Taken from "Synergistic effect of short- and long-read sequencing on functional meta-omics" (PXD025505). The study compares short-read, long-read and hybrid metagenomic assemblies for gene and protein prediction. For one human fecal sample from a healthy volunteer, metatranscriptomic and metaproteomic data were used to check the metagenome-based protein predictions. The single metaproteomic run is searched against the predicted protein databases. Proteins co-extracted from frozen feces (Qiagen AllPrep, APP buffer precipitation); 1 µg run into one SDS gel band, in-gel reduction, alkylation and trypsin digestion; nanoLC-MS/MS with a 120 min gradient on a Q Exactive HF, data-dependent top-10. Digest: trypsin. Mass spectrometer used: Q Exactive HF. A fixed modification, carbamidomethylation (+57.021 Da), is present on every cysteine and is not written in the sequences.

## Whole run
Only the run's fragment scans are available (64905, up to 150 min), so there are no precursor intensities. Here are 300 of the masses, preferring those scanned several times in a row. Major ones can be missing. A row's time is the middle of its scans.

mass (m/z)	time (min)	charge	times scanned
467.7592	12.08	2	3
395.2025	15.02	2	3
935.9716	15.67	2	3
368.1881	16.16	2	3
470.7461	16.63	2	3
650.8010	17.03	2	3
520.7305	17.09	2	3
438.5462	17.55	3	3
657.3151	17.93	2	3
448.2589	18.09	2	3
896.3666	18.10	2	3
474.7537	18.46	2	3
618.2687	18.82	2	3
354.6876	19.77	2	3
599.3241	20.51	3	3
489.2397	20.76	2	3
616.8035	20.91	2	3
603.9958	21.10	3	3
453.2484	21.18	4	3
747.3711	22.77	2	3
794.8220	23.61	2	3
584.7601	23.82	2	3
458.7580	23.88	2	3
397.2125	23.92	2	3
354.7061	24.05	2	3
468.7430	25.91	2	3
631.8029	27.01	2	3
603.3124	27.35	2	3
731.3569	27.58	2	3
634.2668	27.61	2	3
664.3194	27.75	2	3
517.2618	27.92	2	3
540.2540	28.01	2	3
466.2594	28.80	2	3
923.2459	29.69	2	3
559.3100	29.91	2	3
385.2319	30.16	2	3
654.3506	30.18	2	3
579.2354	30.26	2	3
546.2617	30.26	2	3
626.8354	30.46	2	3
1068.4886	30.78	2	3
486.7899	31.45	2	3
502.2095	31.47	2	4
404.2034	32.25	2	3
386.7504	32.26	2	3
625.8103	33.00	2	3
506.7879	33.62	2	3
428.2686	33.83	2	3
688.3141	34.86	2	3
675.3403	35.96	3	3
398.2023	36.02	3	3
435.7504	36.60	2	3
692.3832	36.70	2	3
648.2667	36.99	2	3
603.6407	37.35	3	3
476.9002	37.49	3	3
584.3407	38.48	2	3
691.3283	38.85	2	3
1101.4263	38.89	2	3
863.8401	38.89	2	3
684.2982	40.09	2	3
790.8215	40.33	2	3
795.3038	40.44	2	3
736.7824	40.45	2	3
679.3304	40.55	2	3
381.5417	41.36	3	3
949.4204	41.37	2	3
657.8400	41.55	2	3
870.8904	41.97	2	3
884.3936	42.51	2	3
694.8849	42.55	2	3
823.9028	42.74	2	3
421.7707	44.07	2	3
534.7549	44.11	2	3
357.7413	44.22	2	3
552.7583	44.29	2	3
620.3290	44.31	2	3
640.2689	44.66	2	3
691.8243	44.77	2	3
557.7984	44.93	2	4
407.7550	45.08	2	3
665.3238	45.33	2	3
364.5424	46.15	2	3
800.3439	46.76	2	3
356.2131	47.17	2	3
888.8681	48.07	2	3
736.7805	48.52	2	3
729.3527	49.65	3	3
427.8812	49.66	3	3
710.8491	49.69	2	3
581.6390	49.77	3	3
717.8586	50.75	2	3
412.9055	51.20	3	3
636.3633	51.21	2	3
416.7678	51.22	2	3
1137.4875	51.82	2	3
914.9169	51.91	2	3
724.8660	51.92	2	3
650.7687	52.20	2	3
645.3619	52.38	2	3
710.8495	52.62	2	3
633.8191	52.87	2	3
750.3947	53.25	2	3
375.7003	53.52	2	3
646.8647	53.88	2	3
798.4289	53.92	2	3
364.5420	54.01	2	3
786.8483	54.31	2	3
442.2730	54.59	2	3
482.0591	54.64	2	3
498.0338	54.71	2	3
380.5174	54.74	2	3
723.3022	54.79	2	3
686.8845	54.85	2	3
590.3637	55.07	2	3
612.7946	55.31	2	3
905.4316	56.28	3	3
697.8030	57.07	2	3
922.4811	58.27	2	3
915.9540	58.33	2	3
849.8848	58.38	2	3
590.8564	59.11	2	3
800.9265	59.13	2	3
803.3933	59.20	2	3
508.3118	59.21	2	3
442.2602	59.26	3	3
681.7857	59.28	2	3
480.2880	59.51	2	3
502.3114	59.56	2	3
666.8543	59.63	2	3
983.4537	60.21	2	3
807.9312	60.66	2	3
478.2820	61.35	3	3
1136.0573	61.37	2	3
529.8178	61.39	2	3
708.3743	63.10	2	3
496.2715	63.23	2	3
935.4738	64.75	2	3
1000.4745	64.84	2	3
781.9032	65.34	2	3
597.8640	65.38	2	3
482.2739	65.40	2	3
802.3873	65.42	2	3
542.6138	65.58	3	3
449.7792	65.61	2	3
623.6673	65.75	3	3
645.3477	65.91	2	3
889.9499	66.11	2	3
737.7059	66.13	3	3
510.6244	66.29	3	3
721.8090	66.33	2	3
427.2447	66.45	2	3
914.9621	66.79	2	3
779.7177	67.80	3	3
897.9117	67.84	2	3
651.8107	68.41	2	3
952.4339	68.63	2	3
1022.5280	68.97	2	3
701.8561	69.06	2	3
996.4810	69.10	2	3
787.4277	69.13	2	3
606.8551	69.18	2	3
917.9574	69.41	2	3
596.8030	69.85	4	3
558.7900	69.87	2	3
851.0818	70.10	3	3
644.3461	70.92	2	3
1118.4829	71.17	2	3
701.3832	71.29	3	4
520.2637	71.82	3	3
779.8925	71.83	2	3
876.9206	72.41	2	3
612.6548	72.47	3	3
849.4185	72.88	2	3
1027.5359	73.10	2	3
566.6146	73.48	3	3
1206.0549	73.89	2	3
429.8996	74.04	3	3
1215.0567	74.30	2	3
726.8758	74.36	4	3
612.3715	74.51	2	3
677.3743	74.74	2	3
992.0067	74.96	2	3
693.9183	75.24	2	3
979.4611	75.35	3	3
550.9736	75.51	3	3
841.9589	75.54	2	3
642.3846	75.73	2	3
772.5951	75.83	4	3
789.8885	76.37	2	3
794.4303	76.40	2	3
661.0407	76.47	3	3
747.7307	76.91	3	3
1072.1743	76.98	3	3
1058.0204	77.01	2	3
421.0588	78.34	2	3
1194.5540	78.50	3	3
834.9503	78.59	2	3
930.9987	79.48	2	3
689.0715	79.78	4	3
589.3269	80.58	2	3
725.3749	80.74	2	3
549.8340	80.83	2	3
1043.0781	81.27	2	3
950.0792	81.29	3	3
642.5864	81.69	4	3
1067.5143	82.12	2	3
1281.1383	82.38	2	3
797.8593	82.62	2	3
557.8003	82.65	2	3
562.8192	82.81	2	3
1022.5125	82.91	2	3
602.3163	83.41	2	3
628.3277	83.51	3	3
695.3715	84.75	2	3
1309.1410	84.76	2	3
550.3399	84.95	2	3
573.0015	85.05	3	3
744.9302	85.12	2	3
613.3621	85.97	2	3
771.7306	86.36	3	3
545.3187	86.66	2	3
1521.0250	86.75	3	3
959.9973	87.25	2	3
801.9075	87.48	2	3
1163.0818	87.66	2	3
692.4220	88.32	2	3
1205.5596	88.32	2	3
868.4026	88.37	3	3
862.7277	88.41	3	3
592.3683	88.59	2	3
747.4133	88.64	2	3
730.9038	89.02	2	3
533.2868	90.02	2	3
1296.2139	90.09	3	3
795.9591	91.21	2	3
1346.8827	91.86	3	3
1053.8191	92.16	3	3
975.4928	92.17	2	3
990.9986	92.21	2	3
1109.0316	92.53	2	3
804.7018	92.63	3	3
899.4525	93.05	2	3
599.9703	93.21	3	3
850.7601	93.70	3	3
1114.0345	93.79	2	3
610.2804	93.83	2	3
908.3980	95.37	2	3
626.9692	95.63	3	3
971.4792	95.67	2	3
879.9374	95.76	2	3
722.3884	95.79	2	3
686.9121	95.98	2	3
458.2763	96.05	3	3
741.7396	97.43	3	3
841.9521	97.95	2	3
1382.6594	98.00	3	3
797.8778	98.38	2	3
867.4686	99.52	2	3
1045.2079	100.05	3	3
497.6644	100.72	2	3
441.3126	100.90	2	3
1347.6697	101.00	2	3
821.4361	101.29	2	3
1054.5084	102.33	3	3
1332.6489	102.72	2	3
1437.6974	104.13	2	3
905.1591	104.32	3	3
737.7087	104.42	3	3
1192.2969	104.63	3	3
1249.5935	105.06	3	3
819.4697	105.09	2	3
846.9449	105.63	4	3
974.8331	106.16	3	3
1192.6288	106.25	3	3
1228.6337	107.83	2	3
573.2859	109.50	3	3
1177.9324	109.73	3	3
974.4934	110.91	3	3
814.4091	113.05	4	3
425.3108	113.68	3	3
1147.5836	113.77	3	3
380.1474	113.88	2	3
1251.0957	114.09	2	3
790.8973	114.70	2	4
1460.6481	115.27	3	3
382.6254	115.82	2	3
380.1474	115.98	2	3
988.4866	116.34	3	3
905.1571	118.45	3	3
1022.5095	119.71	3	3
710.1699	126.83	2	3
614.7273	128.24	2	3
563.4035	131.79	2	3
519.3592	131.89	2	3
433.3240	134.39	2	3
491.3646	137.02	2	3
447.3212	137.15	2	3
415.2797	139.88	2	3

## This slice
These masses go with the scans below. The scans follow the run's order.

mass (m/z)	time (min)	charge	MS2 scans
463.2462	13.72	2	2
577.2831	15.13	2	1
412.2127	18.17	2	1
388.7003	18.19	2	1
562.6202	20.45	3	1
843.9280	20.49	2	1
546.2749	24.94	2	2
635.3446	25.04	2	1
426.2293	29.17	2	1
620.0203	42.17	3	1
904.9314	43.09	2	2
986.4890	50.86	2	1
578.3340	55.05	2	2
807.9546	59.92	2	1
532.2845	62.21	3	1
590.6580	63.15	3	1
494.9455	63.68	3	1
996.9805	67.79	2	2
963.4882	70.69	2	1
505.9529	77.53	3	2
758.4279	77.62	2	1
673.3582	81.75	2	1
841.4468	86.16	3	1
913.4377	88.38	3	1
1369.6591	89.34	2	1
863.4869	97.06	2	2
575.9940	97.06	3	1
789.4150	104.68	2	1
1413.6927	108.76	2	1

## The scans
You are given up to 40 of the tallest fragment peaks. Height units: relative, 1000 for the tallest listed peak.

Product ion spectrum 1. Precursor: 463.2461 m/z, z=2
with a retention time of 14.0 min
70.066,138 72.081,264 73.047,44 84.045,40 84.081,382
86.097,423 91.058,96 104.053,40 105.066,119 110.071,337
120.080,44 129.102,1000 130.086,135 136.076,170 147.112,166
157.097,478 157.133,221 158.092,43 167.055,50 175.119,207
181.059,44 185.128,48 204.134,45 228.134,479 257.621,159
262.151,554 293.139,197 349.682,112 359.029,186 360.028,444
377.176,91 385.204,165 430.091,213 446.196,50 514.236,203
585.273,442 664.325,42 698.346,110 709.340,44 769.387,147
Fragment assignments:
m/z 175.119: y1 +R
m/z 262.151: y2 +S
m/z 377.176: y3 +D
m/z 514.236: y4 +H
m/z 257.621: y4^2+
m/z 585.273: y5 +A
m/z 293.139: y5^2+
m/z 349.682: y6^2+ +I
m/z 769.387: y7 +A
m/z 385.204: y7^2+
m/z 157.097: b2 +GV
m/z 228.134: b3 +A
m/z 158.092: y1-NH3
m/z 129.102: a2
m/z 157.133: int AI-CO
m/z 185.128: int AI
m/z 72.081: imm(V)
m/z 86.097: imm(L/I)
m/z 110.071: imm(H)
ID: GVAIAHDSR
Posterior probability: 99%

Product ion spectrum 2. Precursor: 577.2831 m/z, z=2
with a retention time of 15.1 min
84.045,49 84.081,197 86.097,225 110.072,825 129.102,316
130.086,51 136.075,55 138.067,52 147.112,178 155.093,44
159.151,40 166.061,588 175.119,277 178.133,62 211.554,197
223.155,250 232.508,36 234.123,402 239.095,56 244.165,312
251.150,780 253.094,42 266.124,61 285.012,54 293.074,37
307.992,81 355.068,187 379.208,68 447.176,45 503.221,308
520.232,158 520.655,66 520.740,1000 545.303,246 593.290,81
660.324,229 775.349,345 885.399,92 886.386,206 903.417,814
Fragment assignments:
m/z 175.119: y1 +R
m/z 545.303: y4 +IQE
m/z 660.324: y5 +D
m/z 775.349: y6 +D
m/z 903.417: y7 +Q
m/z 520.740: y8^2+ +H
m/z 251.150: b2 +IH
m/z 379.208: b3 +Q
m/z 885.399: y7-H2O
m/z 886.386: y7-NH3
m/z 223.155: a2
m/z 266.124: int HQ
m/z 84.045: imm(E-H2O)
m/z 86.097: imm(L/I)
m/z 110.072: imm(H)
ID: IHQDDIQER
Posterior probability: 99%

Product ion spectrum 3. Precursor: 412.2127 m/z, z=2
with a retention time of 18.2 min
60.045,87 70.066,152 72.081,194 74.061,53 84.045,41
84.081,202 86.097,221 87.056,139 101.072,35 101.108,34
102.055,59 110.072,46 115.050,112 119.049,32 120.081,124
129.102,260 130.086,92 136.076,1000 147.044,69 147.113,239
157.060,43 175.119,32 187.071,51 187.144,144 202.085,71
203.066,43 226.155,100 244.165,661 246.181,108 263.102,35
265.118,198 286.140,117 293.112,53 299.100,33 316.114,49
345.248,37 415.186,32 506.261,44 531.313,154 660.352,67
Fragment assignments:
m/z 147.113: y1 +K
m/z 246.181: y2 +V
m/z 345.248: y3 +V
m/z 531.313: y5 +GE
m/z 660.352: y6 +E
m/z 293.112: b2 +YE
m/z 129.102: y1-H2O
m/z 130.086: y1-NH3
m/z 265.118: a2
m/z 187.071: int EG
m/z 286.140: int GEV
m/z 316.114: int EGE
m/z 72.081: imm(V)
m/z 84.045: imm(E-H2O)
m/z 84.081: imm(K-NH3)
m/z 101.108: imm(K)
m/z 102.055: imm(E)
m/z 136.076: imm(Y)
ID: YEGEVVK
Posterior probability: 90%

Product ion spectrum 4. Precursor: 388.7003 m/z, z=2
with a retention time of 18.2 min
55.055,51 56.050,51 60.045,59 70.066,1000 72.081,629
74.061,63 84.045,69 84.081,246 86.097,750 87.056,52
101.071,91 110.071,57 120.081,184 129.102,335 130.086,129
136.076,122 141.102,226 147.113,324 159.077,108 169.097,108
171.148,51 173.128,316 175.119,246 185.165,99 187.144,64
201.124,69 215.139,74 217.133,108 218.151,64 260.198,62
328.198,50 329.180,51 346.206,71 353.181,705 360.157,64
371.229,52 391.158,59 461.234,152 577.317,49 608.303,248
Fragment assignments:
m/z 147.113: y1 +K
m/z 218.151: y2 +A
m/z 346.206: y3 +Q
m/z 461.234: y4 +D
m/z 608.303: y5 +F
m/z 353.181: y6^2+ +P
m/z 169.097: b2 +AP
m/z 129.102: y1-H2O
m/z 130.086: y1-NH3
m/z 201.124: y2-NH3
m/z 328.198: y3-H2O
m/z 329.180: y3-NH3
m/z 141.102: a2
m/z 360.157: int PFD
m/z 391.158: int FDQ
m/z 70.066: imm(P)
m/z 84.045: imm(Q-NH3)
m/z 84.081: imm(K-NH3)
m/z 101.071: imm(Q)
m/z 120.081: imm(F)
ID: APFDQAK
Posterior probability: 99%

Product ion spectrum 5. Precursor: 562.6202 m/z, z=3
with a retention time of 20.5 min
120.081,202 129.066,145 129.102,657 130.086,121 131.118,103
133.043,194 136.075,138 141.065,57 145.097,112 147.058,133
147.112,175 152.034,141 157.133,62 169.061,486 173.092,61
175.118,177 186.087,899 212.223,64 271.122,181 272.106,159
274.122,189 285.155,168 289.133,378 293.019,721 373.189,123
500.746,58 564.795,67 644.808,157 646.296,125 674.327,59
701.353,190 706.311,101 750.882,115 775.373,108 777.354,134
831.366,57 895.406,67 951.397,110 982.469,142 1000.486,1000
Fragment assignments:
m/z 147.112: y1 +K
m/z 646.296: y5
m/z 1000.486: y9
m/z 500.746: y9^2+
m/z 564.795: y10^2+ +K
m/z 644.808: y11^2+ +C
m/z 701.353: y12^2+ +L
m/z 750.882: y13^2+ +V
m/z 186.087: b2 +GQ
m/z 285.155: b3 +V
m/z 129.102: y1-H2O
m/z 130.086: y1-NH3
m/z 982.469: y9-H2O
m/z 169.061: b2-NH3
m/z 274.122: int LC
m/z 289.133: int CK
m/z 373.189: int VLC
m/z 133.043: imm(C(cam))
ID: GQVLCKPGSITCHTK
Posterior probability: 99%

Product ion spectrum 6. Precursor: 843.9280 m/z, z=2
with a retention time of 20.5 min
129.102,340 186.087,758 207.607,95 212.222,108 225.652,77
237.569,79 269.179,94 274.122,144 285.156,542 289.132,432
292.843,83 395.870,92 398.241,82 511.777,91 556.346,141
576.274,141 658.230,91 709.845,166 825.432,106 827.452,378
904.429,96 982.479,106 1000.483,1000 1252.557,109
Fragment assignments:
m/z 1000.483: y9
m/z 186.087: b2 +GQ
m/z 285.156: b3 +V
m/z 398.241: b4 +L
m/z 129.102: y1-H2O
m/z 982.479: y9-H2O
m/z 511.777: b10-H2O^2+
m/z 274.122: int LC
m/z 289.132: int CK
ID: GQVLCKPGSITCHTK at M+1
Posterior probability: 90%

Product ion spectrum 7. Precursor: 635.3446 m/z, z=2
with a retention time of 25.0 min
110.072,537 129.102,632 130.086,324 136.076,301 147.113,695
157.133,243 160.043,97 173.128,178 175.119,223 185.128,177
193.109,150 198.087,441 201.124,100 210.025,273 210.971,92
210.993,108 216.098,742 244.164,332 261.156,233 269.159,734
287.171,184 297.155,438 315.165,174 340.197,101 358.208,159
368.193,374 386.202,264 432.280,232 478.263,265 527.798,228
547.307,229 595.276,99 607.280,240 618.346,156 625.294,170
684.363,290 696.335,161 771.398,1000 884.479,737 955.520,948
Fragment assignments:
m/z 147.113: y1 +K
m/z 432.280: y4 +ATI
m/z 547.307: y5 +D
m/z 684.363: y6 +H
m/z 771.398: y7 +S
m/z 884.479: y8 +L
m/z 955.520: y9 +A
m/z 478.263: y9^2+
m/z 527.798: y10^2+ +V
m/z 216.098: b3 +GGT
m/z 315.165: b4 +V
m/z 386.202: b5 +A
m/z 129.102: y1-H2O
m/z 130.086: y1-NH3
m/z 198.087: b3-H2O
m/z 297.155: b4-H2O
m/z 368.193: b5-H2O
m/z 287.171: a4
m/z 358.208: a5
m/z 157.133: int AL-CO
m/z 173.128: int TV-CO
m/z 185.128: int AL
m/z 201.124: int TV
m/z 110.072: imm(H)
ID: GGTVALSHDATIK
Posterior probability: 99%

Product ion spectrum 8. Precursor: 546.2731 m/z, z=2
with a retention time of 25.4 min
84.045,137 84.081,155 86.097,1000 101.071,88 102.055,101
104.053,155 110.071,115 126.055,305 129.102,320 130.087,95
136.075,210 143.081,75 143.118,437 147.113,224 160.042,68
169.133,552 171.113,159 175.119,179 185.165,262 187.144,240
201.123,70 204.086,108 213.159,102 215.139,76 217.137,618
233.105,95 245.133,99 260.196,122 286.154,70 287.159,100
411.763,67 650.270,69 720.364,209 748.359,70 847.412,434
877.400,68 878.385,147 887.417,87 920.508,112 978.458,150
Fragment assignments:
m/z 147.113: y1 +K
m/z 847.412: y9
m/z 978.458: y10 +M
m/z 245.133: b2 +IM
m/z 129.102: y1-H2O
m/z 130.087: y1-NH3
m/z 217.137: a2
m/z 84.045: imm(E-H2O)
m/z 84.081: imm(K-NH3)
m/z 86.097: imm(L/I)
m/z 102.055: imm(E)
m/z 104.053: imm(M)
ID: IMGGEASAVEK
Posterior probability: 90%

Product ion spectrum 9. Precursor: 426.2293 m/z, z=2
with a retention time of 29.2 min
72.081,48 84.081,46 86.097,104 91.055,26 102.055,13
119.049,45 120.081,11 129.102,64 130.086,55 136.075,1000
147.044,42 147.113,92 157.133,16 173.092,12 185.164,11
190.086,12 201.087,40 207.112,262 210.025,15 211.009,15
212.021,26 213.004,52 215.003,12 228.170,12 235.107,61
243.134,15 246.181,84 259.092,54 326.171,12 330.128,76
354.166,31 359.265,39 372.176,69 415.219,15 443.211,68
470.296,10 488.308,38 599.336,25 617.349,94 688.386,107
Fragment assignments:
m/z 147.113: y1 +K
m/z 246.181: y2 +V
m/z 359.265: y3 +L
m/z 488.308: y4 +E
m/z 617.349: y5 +E
m/z 688.386: y6 +A
m/z 235.107: b2 +YA
m/z 129.102: y1-H2O
m/z 130.086: y1-NH3
m/z 228.170: y2-H2O
m/z 470.296: y4-H2O
m/z 599.336: y5-H2O
m/z 207.112: a2
m/z 173.092: int AE-CO
m/z 201.087: int AE
m/z 243.134: int EL
m/z 259.092: int EE
m/z 330.128: int AEE
m/z 354.166: int EEL-H2O
m/z 372.176: int EEL
m/z 443.211: int AEEL
m/z 72.081: imm(V)
m/z 84.081: imm(K-NH3)
m/z 86.097: imm(L/I)
m/z 102.055: imm(E)
m/z 136.075: imm(Y)
ID: YAEELVK
Posterior probability: 99%

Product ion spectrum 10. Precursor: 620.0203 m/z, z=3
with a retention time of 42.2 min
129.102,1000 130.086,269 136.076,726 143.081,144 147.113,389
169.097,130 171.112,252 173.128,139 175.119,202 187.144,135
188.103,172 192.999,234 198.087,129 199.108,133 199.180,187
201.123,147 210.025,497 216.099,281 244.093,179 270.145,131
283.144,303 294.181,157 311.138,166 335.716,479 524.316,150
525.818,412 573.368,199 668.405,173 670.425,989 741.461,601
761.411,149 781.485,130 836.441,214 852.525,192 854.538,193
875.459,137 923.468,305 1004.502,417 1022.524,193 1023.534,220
Fragment assignments:
m/z 147.113: y1 +K
m/z 573.368: y5
m/z 670.425: y6 +P
m/z 335.716: y6^2+
m/z 741.461: y7 +A
m/z 854.538: y8 +I
m/z 761.411: b6
m/z 875.459: b7 +N
m/z 1004.502: b8 +E
m/z 129.102: y1-H2O
m/z 130.086: y1-NH3
m/z 169.097: int AP
m/z 216.099: int NE-CO
m/z 244.093: int NE
m/z 524.316: int PALNK
m/z 136.076: imm(Y)
ID: LKEQYVNEIAPALNKK
Posterior probability: 90%

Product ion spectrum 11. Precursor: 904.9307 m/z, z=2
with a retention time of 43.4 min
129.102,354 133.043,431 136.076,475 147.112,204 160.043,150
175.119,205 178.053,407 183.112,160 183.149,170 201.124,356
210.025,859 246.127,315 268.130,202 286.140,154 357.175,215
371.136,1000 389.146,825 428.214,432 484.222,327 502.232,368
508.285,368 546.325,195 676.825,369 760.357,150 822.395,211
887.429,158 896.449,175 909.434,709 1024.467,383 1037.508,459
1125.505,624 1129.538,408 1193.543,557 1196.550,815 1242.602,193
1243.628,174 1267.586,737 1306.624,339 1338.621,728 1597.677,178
Fragment assignments:
m/z 147.112: y1 +K
m/z 822.395: y7
m/z 1193.543: y10 +NQE
m/z 1306.624: y11 +L
m/z 389.146: b3 +EVC
m/z 502.232: b4 +L
m/z 129.102: y1-H2O
m/z 1129.538: y10-CH4SO
m/z 371.136: b3-H2O
m/z 484.222: b4-H2O
m/z 1196.550: b10-H2O
m/z 201.124: a2
m/z 133.043: imm(C(cam))
ID: EVCLLNQEDIM[+15.9949]DGKK at M+1
Posterior probability: 90%

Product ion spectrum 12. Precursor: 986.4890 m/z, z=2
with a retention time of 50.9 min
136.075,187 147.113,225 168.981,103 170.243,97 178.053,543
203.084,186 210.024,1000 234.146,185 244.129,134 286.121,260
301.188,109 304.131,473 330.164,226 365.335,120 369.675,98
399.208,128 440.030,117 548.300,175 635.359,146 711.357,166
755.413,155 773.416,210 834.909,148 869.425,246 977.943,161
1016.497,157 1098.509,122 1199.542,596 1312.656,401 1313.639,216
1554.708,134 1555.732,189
Fragment assignments:
m/z 147.113: y1 +K
m/z 234.146: y2 +S
m/z 548.300: y5 +SNL
m/z 711.357: y6 +Y
m/z 869.425: y8 +GT
m/z 1098.509: y10 +ND
m/z 1199.542: y11 +T
m/z 1312.656: y12 +L
m/z 1555.732: y14 +DK
m/z 834.909: y15^2+ +I
m/z 203.084: b2 +MA
m/z 304.131: b3 +T
m/z 773.416: b7
m/z 286.121: b3-H2O
m/z 399.208: b4-H2O
m/z 755.413: b7-H2O
m/z 244.129: int DK
m/z 330.164: int TID
m/z 136.075: imm(Y)
ID: MATIDKLTNDGTYSNLSK
Posterior probability: 99%

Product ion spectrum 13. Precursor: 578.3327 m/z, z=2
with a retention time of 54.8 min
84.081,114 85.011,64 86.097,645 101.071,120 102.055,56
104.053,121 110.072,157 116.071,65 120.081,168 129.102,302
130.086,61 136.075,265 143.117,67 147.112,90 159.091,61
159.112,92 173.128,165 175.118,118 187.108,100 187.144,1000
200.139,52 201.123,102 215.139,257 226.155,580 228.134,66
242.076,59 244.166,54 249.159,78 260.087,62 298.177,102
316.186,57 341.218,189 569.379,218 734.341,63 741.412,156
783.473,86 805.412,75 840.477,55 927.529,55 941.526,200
Fragment assignments:
m/z 116.071: y1 +P
m/z 244.166: y2 +K
m/z 341.218: y3 +P
m/z 741.412: y7
m/z 840.477: y8 +V
m/z 941.526: y9 +T
m/z 215.139: b2 +TI
m/z 316.186: b3 +T
m/z 226.155: y2-H2O
m/z 298.177: b3-H2O
m/z 187.144: a2
m/z 159.112: int VS-CO
m/z 173.128: int TV-CO
m/z 187.108: int VS
m/z 201.123: int TV
m/z 84.081: imm(K-NH3)
m/z 86.097: imm(L/I)
m/z 102.055: imm(E)
ID: TITVSAELPKP
Posterior probability: 99%

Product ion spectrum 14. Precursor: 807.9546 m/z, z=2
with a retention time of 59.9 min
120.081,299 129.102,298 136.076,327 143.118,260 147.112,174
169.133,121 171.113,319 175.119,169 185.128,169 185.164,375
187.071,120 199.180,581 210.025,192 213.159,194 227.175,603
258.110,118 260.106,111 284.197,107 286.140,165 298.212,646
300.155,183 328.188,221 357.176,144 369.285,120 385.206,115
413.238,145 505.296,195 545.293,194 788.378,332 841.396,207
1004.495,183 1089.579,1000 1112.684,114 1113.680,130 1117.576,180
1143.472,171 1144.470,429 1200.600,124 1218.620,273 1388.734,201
Fragment assignments:
m/z 147.112: y1 +K
m/z 505.296: y5
m/z 1089.579: y11
m/z 545.293: y11^2+
m/z 1218.620: y12 +E
m/z 1388.734: y14 +AV
m/z 227.175: b2 +II
m/z 298.212: b3 +A
m/z 129.102: y1-H2O
m/z 1200.600: y12-H2O
m/z 199.180: a2
m/z 284.197: int IAV
m/z 300.155: int AVE
m/z 413.238: int IAVE
ID: IIAVEPETSAVLSTGK
Posterior probability: 90%

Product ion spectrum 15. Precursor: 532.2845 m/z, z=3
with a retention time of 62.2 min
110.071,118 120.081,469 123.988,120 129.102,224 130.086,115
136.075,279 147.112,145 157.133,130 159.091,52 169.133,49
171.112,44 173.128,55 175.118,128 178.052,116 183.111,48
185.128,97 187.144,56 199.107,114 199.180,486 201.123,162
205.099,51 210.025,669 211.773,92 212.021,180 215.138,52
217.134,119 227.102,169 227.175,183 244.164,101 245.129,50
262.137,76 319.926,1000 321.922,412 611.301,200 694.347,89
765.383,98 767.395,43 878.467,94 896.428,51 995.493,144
Fragment assignments:
m/z 147.112: y1 +K
m/z 262.137: y2 +D
m/z 767.395: y6
m/z 896.428: y7 +E
m/z 995.493: y8 +V
m/z 611.301: y10^2+ +PE
m/z 227.175: b2 +LI
m/z 129.102: y1-H2O
m/z 130.086: y1-NH3
m/z 199.180: a2
m/z 120.081: imm(F)
m/z 136.075: imm(Y)
ID: LIFPEVEYDKVDK
Posterior probability: 99%

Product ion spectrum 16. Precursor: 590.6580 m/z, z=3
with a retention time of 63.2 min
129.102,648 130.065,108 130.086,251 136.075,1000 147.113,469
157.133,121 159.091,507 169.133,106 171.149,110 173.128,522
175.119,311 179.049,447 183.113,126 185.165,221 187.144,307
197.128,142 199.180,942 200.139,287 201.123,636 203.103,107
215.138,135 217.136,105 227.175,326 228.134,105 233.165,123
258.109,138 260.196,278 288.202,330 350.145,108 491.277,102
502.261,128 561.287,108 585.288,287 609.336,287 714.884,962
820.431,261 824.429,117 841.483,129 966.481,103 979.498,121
Fragment assignments:
m/z 147.113: y1 +K
m/z 260.196: y2 +L
m/z 609.336: y5 +PHD
m/z 561.287: y9^2+
m/z 714.884: y12^2+ +PPL
m/z 227.175: b2 +LL
m/z 129.102: y1-H2O
m/z 130.086: y1-NH3
m/z 820.431: y14-NH3^2+
m/z 199.180: a2
m/z 350.145: int PHD
ID: LLDPPLHEFVPHDLK
Posterior probability: 90%

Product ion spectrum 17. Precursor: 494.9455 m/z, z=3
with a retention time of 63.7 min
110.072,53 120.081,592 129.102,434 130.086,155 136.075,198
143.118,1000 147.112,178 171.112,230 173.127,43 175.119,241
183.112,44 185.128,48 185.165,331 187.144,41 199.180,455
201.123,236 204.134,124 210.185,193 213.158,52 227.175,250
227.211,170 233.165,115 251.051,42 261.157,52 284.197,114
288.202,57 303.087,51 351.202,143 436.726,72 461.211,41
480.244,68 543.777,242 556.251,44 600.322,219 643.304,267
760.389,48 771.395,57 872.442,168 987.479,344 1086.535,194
Fragment assignments:
m/z 147.112: y1 +K
m/z 204.134: y2 +G
m/z 351.202: y3 +F
m/z 480.244: y4 +E
m/z 643.304: y5 +Y
m/z 771.395: y6 +K
m/z 872.442: y7 +T
m/z 436.726: y7^2+
m/z 987.479: y8 +D
m/z 1086.535: y9 +V
m/z 543.777: y9^2+
m/z 600.322: y10^2+ +L
m/z 171.112: b2 +GL
m/z 284.197: b3 +I
m/z 129.102: y1-H2O
m/z 130.086: y1-NH3
m/z 143.118: a2
m/z 185.165: int LV-CO
m/z 199.180: int LI-CO
m/z 213.158: int LV
m/z 227.175: int LI
m/z 120.081: imm(F)
m/z 136.075: imm(Y)
ID: GLILVDTKYEFGK
Posterior probability: 99%

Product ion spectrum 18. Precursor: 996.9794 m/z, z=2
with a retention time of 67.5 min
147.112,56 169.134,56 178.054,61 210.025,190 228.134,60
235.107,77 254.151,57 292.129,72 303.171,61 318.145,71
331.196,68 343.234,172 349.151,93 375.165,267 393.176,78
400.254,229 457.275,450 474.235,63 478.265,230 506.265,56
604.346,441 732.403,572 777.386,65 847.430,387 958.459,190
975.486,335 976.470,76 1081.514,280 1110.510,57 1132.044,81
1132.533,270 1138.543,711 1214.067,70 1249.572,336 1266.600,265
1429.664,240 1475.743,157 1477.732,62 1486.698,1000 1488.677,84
Fragment assignments:
m/z 147.112: y1 +K
m/z 343.234: y3 +PV
m/z 400.254: y4 +G
m/z 457.275: y5 +G
m/z 604.346: y6 +F
m/z 732.403: y8 +GA
m/z 847.430: y9 +D
m/z 975.486: y10 +Q
m/z 1138.543: y11 +Y
m/z 1266.600: y12 +Q
m/z 1429.664: y13 +Y
m/z 1486.698: y14 +G
m/z 235.107: b2 +FS
m/z 393.176: b4 +TG
m/z 506.265: b5 +I
m/z 958.459: y10-NH3
m/z 1249.572: y12-NH3
m/z 318.145: b3-H2O
m/z 375.165: b4-H2O
m/z 478.265: a5
m/z 228.134: int GIG
m/z 254.151: int GPV
m/z 292.129: int YQ
m/z 349.151: int GYQ
ID: FSTGIGYQYQDGAFGGPVK at M+1
Posterior probability: 99%

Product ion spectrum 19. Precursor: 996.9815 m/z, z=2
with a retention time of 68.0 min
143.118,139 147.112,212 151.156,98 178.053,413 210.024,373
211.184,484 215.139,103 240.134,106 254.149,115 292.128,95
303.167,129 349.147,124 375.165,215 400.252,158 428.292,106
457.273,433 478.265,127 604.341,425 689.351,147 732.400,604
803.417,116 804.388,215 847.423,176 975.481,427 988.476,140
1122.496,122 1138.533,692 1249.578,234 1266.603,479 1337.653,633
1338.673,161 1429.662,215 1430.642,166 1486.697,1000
Fragment assignments:
m/z 147.112: y1 +K
m/z 400.252: y4 +GPV
m/z 457.273: y5 +G
m/z 604.341: y6 +F
m/z 732.400: y8 +GA
m/z 847.423: y9 +D
m/z 975.481: y10 +Q
m/z 1138.533: y11 +Y
m/z 1266.603: y12 +Q
m/z 1429.662: y13 +Y
m/z 1486.697: y14 +G
m/z 1249.578: y12-NH3
m/z 375.165: b4-H2O
m/z 254.149: int GPV
m/z 292.128: int YQ
m/z 349.147: int GYQ
ID: FSTGIGYQYQDGAFGGPVK at M+1
Posterior probability: 99%

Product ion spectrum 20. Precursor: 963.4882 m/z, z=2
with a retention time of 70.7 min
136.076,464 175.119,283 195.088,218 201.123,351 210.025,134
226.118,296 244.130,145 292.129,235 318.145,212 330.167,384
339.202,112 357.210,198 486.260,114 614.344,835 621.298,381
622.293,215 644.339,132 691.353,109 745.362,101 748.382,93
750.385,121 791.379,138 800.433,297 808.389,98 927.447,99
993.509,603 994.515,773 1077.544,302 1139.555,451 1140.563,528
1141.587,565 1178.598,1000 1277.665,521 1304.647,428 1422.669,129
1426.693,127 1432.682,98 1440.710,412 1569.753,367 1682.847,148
Fragment assignments:
m/z 175.119: y1 +R
m/z 614.344: y5
m/z 800.433: y7 +SV
m/z 1077.544: y9 +NY
m/z 1178.598: y10 +T
m/z 1277.665: y11 +V
m/z 1440.710: y12 +Y
m/z 1569.753: y13 +E
m/z 1682.847: y14 +L
m/z 244.130: b2 +DK
m/z 357.210: b3 +L
m/z 486.260: b4 +E
m/z 748.382: b6 +YV
m/z 226.118: b2-H2O
m/z 339.202: b3-H2O
m/z 201.123: int VT
m/z 136.076: imm(Y)
ID: DKLEYVTNYSVPVGWR
Posterior probability: 99%

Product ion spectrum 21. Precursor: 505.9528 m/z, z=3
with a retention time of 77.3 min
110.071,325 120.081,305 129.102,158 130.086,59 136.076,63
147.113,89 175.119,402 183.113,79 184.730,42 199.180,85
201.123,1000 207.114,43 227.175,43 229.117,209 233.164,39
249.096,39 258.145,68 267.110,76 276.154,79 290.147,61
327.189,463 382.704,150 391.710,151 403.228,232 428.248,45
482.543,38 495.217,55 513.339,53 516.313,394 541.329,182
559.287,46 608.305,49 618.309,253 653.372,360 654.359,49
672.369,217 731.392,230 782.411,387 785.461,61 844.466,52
Fragment assignments:
m/z 147.113: y1 +K
m/z 276.154: y2 +E
m/z 618.309: y5 +IND
m/z 731.392: y6 +L
m/z 844.466: y7 +I
m/z 428.248: b4
m/z 541.329: b5 +I
m/z 672.369: b6 +M
m/z 785.461: b7 +I
m/z 129.102: y1-H2O
m/z 130.086: y1-NH3
m/z 258.145: y2-H2O
m/z 183.113: b2-NH3
m/z 654.359: b6-H2O
m/z 513.339: a5
ID: KADIIMILINDEK
Posterior probability: 99%

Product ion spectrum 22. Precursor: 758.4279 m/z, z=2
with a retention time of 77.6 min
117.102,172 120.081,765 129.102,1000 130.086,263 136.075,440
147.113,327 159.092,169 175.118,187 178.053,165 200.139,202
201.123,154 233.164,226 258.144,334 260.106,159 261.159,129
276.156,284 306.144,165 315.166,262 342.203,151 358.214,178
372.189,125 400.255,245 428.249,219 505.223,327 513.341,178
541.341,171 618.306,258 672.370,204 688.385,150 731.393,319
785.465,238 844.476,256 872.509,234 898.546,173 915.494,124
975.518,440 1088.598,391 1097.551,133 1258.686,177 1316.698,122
Same neutral mass as scan 21, at another charge and at about the same time. Shared peaks include that scan's b5, b6, b7, y1, y2, y5, y6 and y7.
Fragment assignments:
m/z 147.113: y1 +K
m/z 276.156: y2 +E
m/z 505.223: y4 +ND
m/z 618.306: y5 +I
m/z 731.393: y6 +L
m/z 844.476: y7 +I
m/z 975.518: y8 +M
m/z 1088.598: y9 +I
m/z 1316.698: y11 +DI
m/z 200.139: b2 +KA
m/z 315.166: b3 +D
m/z 428.249: b4 +I
m/z 541.341: b5 +I
m/z 672.370: b6 +M
m/z 785.465: b7 +I
m/z 898.546: b8 +L
m/z 129.102: y1-H2O
m/z 130.086: y1-NH3
m/z 258.144: y2-H2O
m/z 400.255: a4
m/z 513.341: a5
m/z 342.203: int DII
m/z 358.214: int IIM
ID: KADIIMILINDEK
Posterior probability: 99%

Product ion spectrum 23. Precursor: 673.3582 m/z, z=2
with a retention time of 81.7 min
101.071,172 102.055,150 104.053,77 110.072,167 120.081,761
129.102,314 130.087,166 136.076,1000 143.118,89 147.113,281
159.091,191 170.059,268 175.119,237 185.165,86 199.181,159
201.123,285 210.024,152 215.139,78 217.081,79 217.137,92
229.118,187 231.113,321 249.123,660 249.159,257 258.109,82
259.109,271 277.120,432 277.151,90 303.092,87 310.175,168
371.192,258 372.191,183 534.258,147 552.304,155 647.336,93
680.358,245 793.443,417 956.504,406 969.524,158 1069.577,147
Fragment assignments:
m/z 147.113: y1 +K
m/z 310.175: y2 +Y
m/z 552.304: y4 +EL
m/z 680.358: y5 +Q
m/z 793.443: y6 +I
m/z 956.504: y7 +Y
m/z 1069.577: y8 +L
m/z 277.120: b2 +EF
m/z 129.102: y1-H2O
m/z 130.087: y1-NH3
m/z 259.109: b2-H2O
m/z 372.191: b3-H2O
m/z 102.055: a1
m/z 249.123: a2
m/z 258.109: int QE
m/z 371.192: int IQE
m/z 534.258: int YIQE
m/z 101.071: imm(Q)
m/z 120.081: imm(F)
m/z 136.076: imm(Y)
ID: EFLYIQELYK
Posterior probability: 99%

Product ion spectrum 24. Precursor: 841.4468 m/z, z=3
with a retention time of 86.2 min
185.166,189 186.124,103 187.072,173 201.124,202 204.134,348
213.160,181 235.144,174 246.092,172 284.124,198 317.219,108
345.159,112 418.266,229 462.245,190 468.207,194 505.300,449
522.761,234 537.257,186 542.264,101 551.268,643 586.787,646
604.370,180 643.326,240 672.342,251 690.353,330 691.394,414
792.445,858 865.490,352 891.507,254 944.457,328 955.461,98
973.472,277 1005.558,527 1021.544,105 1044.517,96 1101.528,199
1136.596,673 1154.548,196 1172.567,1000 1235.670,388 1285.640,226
Fragment assignments:
m/z 204.134: y2 +GK
m/z 317.219: y3 +L
m/z 418.266: y4 +T
m/z 505.300: y5 +S
m/z 604.370: y6 +V
m/z 691.394: y7 +S
m/z 792.445: y8 +T
m/z 891.507: y9 +V
m/z 1005.558: y10 +N
m/z 1136.596: y11 +M
m/z 1235.670: y12 +V
m/z 690.353: b7
m/z 973.472: b10 +PAD
m/z 1044.517: b11 +A
m/z 522.761: b11^2+
m/z 1101.528: b12 +G
m/z 551.268: b12^2+
m/z 1172.567: b13 +A
m/z 586.787: b13^2+
m/z 1285.640: b14 +I
m/z 643.326: b14^2+
m/z 186.124: y2-H2O
m/z 672.342: b7-H2O
m/z 955.461: b10-H2O
m/z 542.264: b12-H2O^2+
m/z 1154.548: b13-H2O
m/z 201.124: a2
m/z 185.166: int IV-CO
m/z 187.072: int AD
m/z 213.160: int IV
m/z 246.092: int MN
m/z 284.124: int PAD
m/z 345.159: int VMN
m/z 462.245: int PHGGL
ID: EVPHGGLPADAGAIVMNVTSVSTLGK at M+2
Posterior probability: 99%

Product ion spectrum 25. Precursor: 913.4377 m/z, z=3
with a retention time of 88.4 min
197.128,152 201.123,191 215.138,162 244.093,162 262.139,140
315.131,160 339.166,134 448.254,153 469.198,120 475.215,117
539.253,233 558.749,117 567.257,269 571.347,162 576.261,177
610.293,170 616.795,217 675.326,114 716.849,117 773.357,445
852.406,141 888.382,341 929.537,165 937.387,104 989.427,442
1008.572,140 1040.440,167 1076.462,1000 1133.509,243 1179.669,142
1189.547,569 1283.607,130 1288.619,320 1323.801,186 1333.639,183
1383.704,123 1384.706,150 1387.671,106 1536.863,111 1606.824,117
Fragment assignments:
m/z 539.253: y4
m/z 610.293: y5 +A
m/z 773.357: y6 +Y
m/z 888.382: y7 +D
m/z 989.427: y8 +T
m/z 1076.462: y9 +S
m/z 1189.547: y10 +L
m/z 1288.619: y11 +V
m/z 1387.671: y12 +V
m/z 201.123: b2 +VT
m/z 675.326: b6
m/z 1333.639: b13-H2O
m/z 197.128: int LT-H2O
m/z 215.138: int LT
m/z 475.215: int PTFE
ID: VTPTFESSSNSLTVVLSTDYANSYR
Posterior probability: 90%

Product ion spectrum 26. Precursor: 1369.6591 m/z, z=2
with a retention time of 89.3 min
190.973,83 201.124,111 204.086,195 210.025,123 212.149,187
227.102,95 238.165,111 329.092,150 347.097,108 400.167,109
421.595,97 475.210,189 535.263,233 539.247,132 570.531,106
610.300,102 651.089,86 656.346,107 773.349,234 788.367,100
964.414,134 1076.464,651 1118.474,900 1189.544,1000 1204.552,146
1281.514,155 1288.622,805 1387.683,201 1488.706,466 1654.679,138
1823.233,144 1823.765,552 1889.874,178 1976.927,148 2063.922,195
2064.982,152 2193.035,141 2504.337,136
Same neutral mass as scan 25, in a different charge state. The peaks in common include scan 25's b2, y4, y5, y6, y9, y10, y11 and y12.
Fragment assignments:
m/z 539.247: y4
m/z 610.300: y5 +A
m/z 773.349: y6 +Y
m/z 1076.464: y9 +STD
m/z 1189.544: y10 +L
m/z 1288.622: y11 +V
m/z 1387.683: y12 +V
m/z 1488.706: y13 +T
m/z 1976.927: y18
m/z 2193.035: y20 +ES
m/z 201.124: b2 +VT
ID: VTPTFESSSNSLTVVLSTDYANSYR
Posterior probability: 90%

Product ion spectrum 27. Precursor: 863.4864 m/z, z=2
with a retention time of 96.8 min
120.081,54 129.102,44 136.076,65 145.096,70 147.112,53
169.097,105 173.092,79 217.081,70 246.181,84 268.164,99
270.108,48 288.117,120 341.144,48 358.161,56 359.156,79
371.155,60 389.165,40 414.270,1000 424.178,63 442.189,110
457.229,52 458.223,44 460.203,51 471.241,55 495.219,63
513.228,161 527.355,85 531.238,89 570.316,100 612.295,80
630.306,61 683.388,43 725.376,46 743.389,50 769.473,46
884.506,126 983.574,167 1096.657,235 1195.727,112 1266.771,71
Fragment assignments:
m/z 147.112: y1 +K
m/z 246.181: y2 +V
m/z 414.270: y4 +PA
m/z 527.355: y5 +I
m/z 769.473: y7 +EL
m/z 884.506: y8 +D
m/z 983.574: y9 +V
m/z 1096.657: y10 +L
m/z 1195.727: y11 +V
m/z 1266.771: y12 +A
m/z 173.092: b2 +TA
m/z 389.165: b4 +SE
m/z 460.203: b5 +A
m/z 531.238: b6 +A
m/z 630.306: b7 +V
m/z 743.389: b8 +L
m/z 129.102: y1-H2O
m/z 371.155: b4-H2O
m/z 442.189: b5-H2O
m/z 513.228: b6-H2O
m/z 612.295: b7-H2O
m/z 725.376: b8-H2O
m/z 145.096: a2
m/z 169.097: int PA
m/z 217.081: int SE
m/z 268.164: int PAV
m/z 270.108: int ASE-H2O
m/z 288.117: int ASE
m/z 358.161: int DEL
m/z 359.156: int ASEA
m/z 457.229: int LVDE
m/z 471.241: int DELI
ID: TASEAAVLVDELIPAVK
Posterior probability: 99%

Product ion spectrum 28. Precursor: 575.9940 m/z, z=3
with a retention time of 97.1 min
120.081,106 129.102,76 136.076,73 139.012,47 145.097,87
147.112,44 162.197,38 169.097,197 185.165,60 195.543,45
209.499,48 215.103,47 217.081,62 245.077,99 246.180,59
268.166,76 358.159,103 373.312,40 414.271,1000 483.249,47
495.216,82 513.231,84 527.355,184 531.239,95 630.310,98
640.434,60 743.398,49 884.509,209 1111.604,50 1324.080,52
Same neutral mass as scan 27, at another charge and at about the same time. Recurring here: that scan's b6, b7, b8, y1, y2, y4, y5 and y8.
Fragment assignments:
m/z 147.112: y1 +K
m/z 246.180: y2 +V
m/z 414.271: y4 +PA
m/z 527.355: y5 +I
m/z 640.434: y6 +L
m/z 884.509: y8 +DE
m/z 531.239: b6
m/z 630.310: b7 +V
m/z 743.398: b8 +L
m/z 129.102: y1-H2O
m/z 513.231: b6-H2O
m/z 145.097: a2
m/z 169.097: int PA
m/z 215.103: int VD
m/z 217.081: int SE
m/z 245.077: int DE
m/z 268.166: int PAV
m/z 358.159: int DEL
ID: TASEAAVLVDELIPAVK
Posterior probability: 99%

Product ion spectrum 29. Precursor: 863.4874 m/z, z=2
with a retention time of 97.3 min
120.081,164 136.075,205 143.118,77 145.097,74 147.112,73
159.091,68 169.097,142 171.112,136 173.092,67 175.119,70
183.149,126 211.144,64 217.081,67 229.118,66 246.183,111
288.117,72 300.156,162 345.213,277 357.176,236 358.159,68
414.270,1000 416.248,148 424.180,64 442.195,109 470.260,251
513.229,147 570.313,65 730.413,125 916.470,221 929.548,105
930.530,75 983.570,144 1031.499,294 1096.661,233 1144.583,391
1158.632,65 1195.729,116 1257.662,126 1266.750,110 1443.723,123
The same neutral mass as scan 28, at another charge and at about the same time. Shared peaks include scan 28's y1, y2 and y4.
Fragment assignments:
m/z 147.112: y1 +K
m/z 246.183: y2 +V
m/z 414.270: y4 +PA
m/z 983.570: y9
m/z 1096.661: y10 +L
m/z 1195.729: y11 +V
m/z 1266.750: y12 +A
m/z 173.092: b2 +TA
m/z 442.195: b5-H2O
m/z 513.229: b6-H2O
m/z 145.097: a2
m/z 288.117: int ASE
m/z 358.159: int DEL
ID: TASEAAVLVDELIPAVK
Posterior probability: 99%

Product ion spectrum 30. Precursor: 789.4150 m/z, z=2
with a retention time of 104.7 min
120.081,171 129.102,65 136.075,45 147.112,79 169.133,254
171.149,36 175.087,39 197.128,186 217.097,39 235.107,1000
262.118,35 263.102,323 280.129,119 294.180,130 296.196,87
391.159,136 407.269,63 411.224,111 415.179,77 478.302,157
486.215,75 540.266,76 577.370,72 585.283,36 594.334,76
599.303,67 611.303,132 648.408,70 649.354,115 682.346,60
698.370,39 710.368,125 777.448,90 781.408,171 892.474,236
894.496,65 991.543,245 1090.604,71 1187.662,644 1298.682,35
Fragment assignments:
m/z 147.112: y1 +K
m/z 294.180: y2 +F
m/z 478.302: y4 +AL
m/z 577.370: y5 +V
m/z 648.408: y6 +A
m/z 777.448: y7 +E
m/z 892.474: y8 +D
m/z 991.543: y9 +V
m/z 1090.604: y10 +V
m/z 1187.662: y11 +P
m/z 594.334: y11^2+
m/z 263.102: b2 +DF
m/z 391.159: b3 +Q
m/z 129.102: y1-H2O
m/z 649.354: y12-H2O^2+
m/z 235.107: a2
m/z 169.133: int PV-CO
m/z 197.128: int PV
m/z 296.196: int PVV
m/z 411.224: int PVVD
m/z 415.179: int VDEA
m/z 540.266: int PVVDE
m/z 611.303: int PVVDEA
m/z 120.081: imm(F)
ID: DFQPVVDEAVALFK
Posterior probability: 99%

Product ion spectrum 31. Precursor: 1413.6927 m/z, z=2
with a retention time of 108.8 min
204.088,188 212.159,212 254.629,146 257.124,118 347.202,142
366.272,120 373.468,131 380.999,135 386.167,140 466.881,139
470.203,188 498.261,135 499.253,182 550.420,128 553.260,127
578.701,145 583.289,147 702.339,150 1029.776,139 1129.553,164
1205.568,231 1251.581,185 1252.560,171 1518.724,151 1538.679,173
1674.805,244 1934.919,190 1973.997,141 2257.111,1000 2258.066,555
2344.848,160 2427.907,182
Fragment assignments:
m/z 498.261: y4
m/z 702.339: y6 +GF
m/z 1205.568: y10
m/z 1518.724: y13 +DVV
m/z 1674.805: y15 +GV
m/z 1973.997: y18 +GEI
m/z 2257.111: y20 +PW
m/z 257.124: b3 +ANA
m/z 553.260: b6-NH3
m/z 386.167: int NAAE
m/z 470.203: int PWGE
m/z 583.289: int PWGEI
ID: ANAAELPWGEIGVDVVLECTGFYTSK
Posterior probability: 90%

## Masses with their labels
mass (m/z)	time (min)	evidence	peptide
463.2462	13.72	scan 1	GVAIAHDSR
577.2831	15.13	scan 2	IHQDDIQER
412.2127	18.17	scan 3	YEGEVVK
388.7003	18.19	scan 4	APFDQAK
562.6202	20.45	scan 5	GQVLCKPGSITCHTK
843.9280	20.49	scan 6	GQVLCKPGSITCHTK at M+1
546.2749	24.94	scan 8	IMGGEASAVEK
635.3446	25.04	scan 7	GGTVALSHDATIK
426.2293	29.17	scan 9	YAEELVK
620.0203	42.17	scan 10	LKEQYVNEIAPALNKK
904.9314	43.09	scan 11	EVCLLNQEDIM[+15.9949]DGKK at M+1
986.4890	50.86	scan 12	MATIDKLTNDGTYSNLSK
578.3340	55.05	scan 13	TITVSAELPKP
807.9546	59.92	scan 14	IIAVEPETSAVLSTGK
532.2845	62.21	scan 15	LIFPEVEYDKVDK
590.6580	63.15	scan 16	LLDPPLHEFVPHDLK
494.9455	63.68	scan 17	GLILVDTKYEFGK
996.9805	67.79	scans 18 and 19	FSTGIGYQYQDGAFGGPVK at M+1
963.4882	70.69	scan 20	DKLEYVTNYSVPVGWR
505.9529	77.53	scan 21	KADIIMILINDEK
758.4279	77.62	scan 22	KADIIMILINDEK
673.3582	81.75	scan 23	EFLYIQELYK
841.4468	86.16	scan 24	EVPHGGLPADAGAIVMNVTSVSTLGK at M+2
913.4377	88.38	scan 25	VTPTFESSSNSLTVVLSTDYANSYR
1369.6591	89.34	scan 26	VTPTFESSSNSLTVVLSTDYANSYR
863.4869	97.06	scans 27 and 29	TASEAAVLVDELIPAVK
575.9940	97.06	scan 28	TASEAAVLVDELIPAVK
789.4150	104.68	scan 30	DFQPVVDEAVALFK
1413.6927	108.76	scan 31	ANAAELPWGEIGVDVVLECTGFYTSK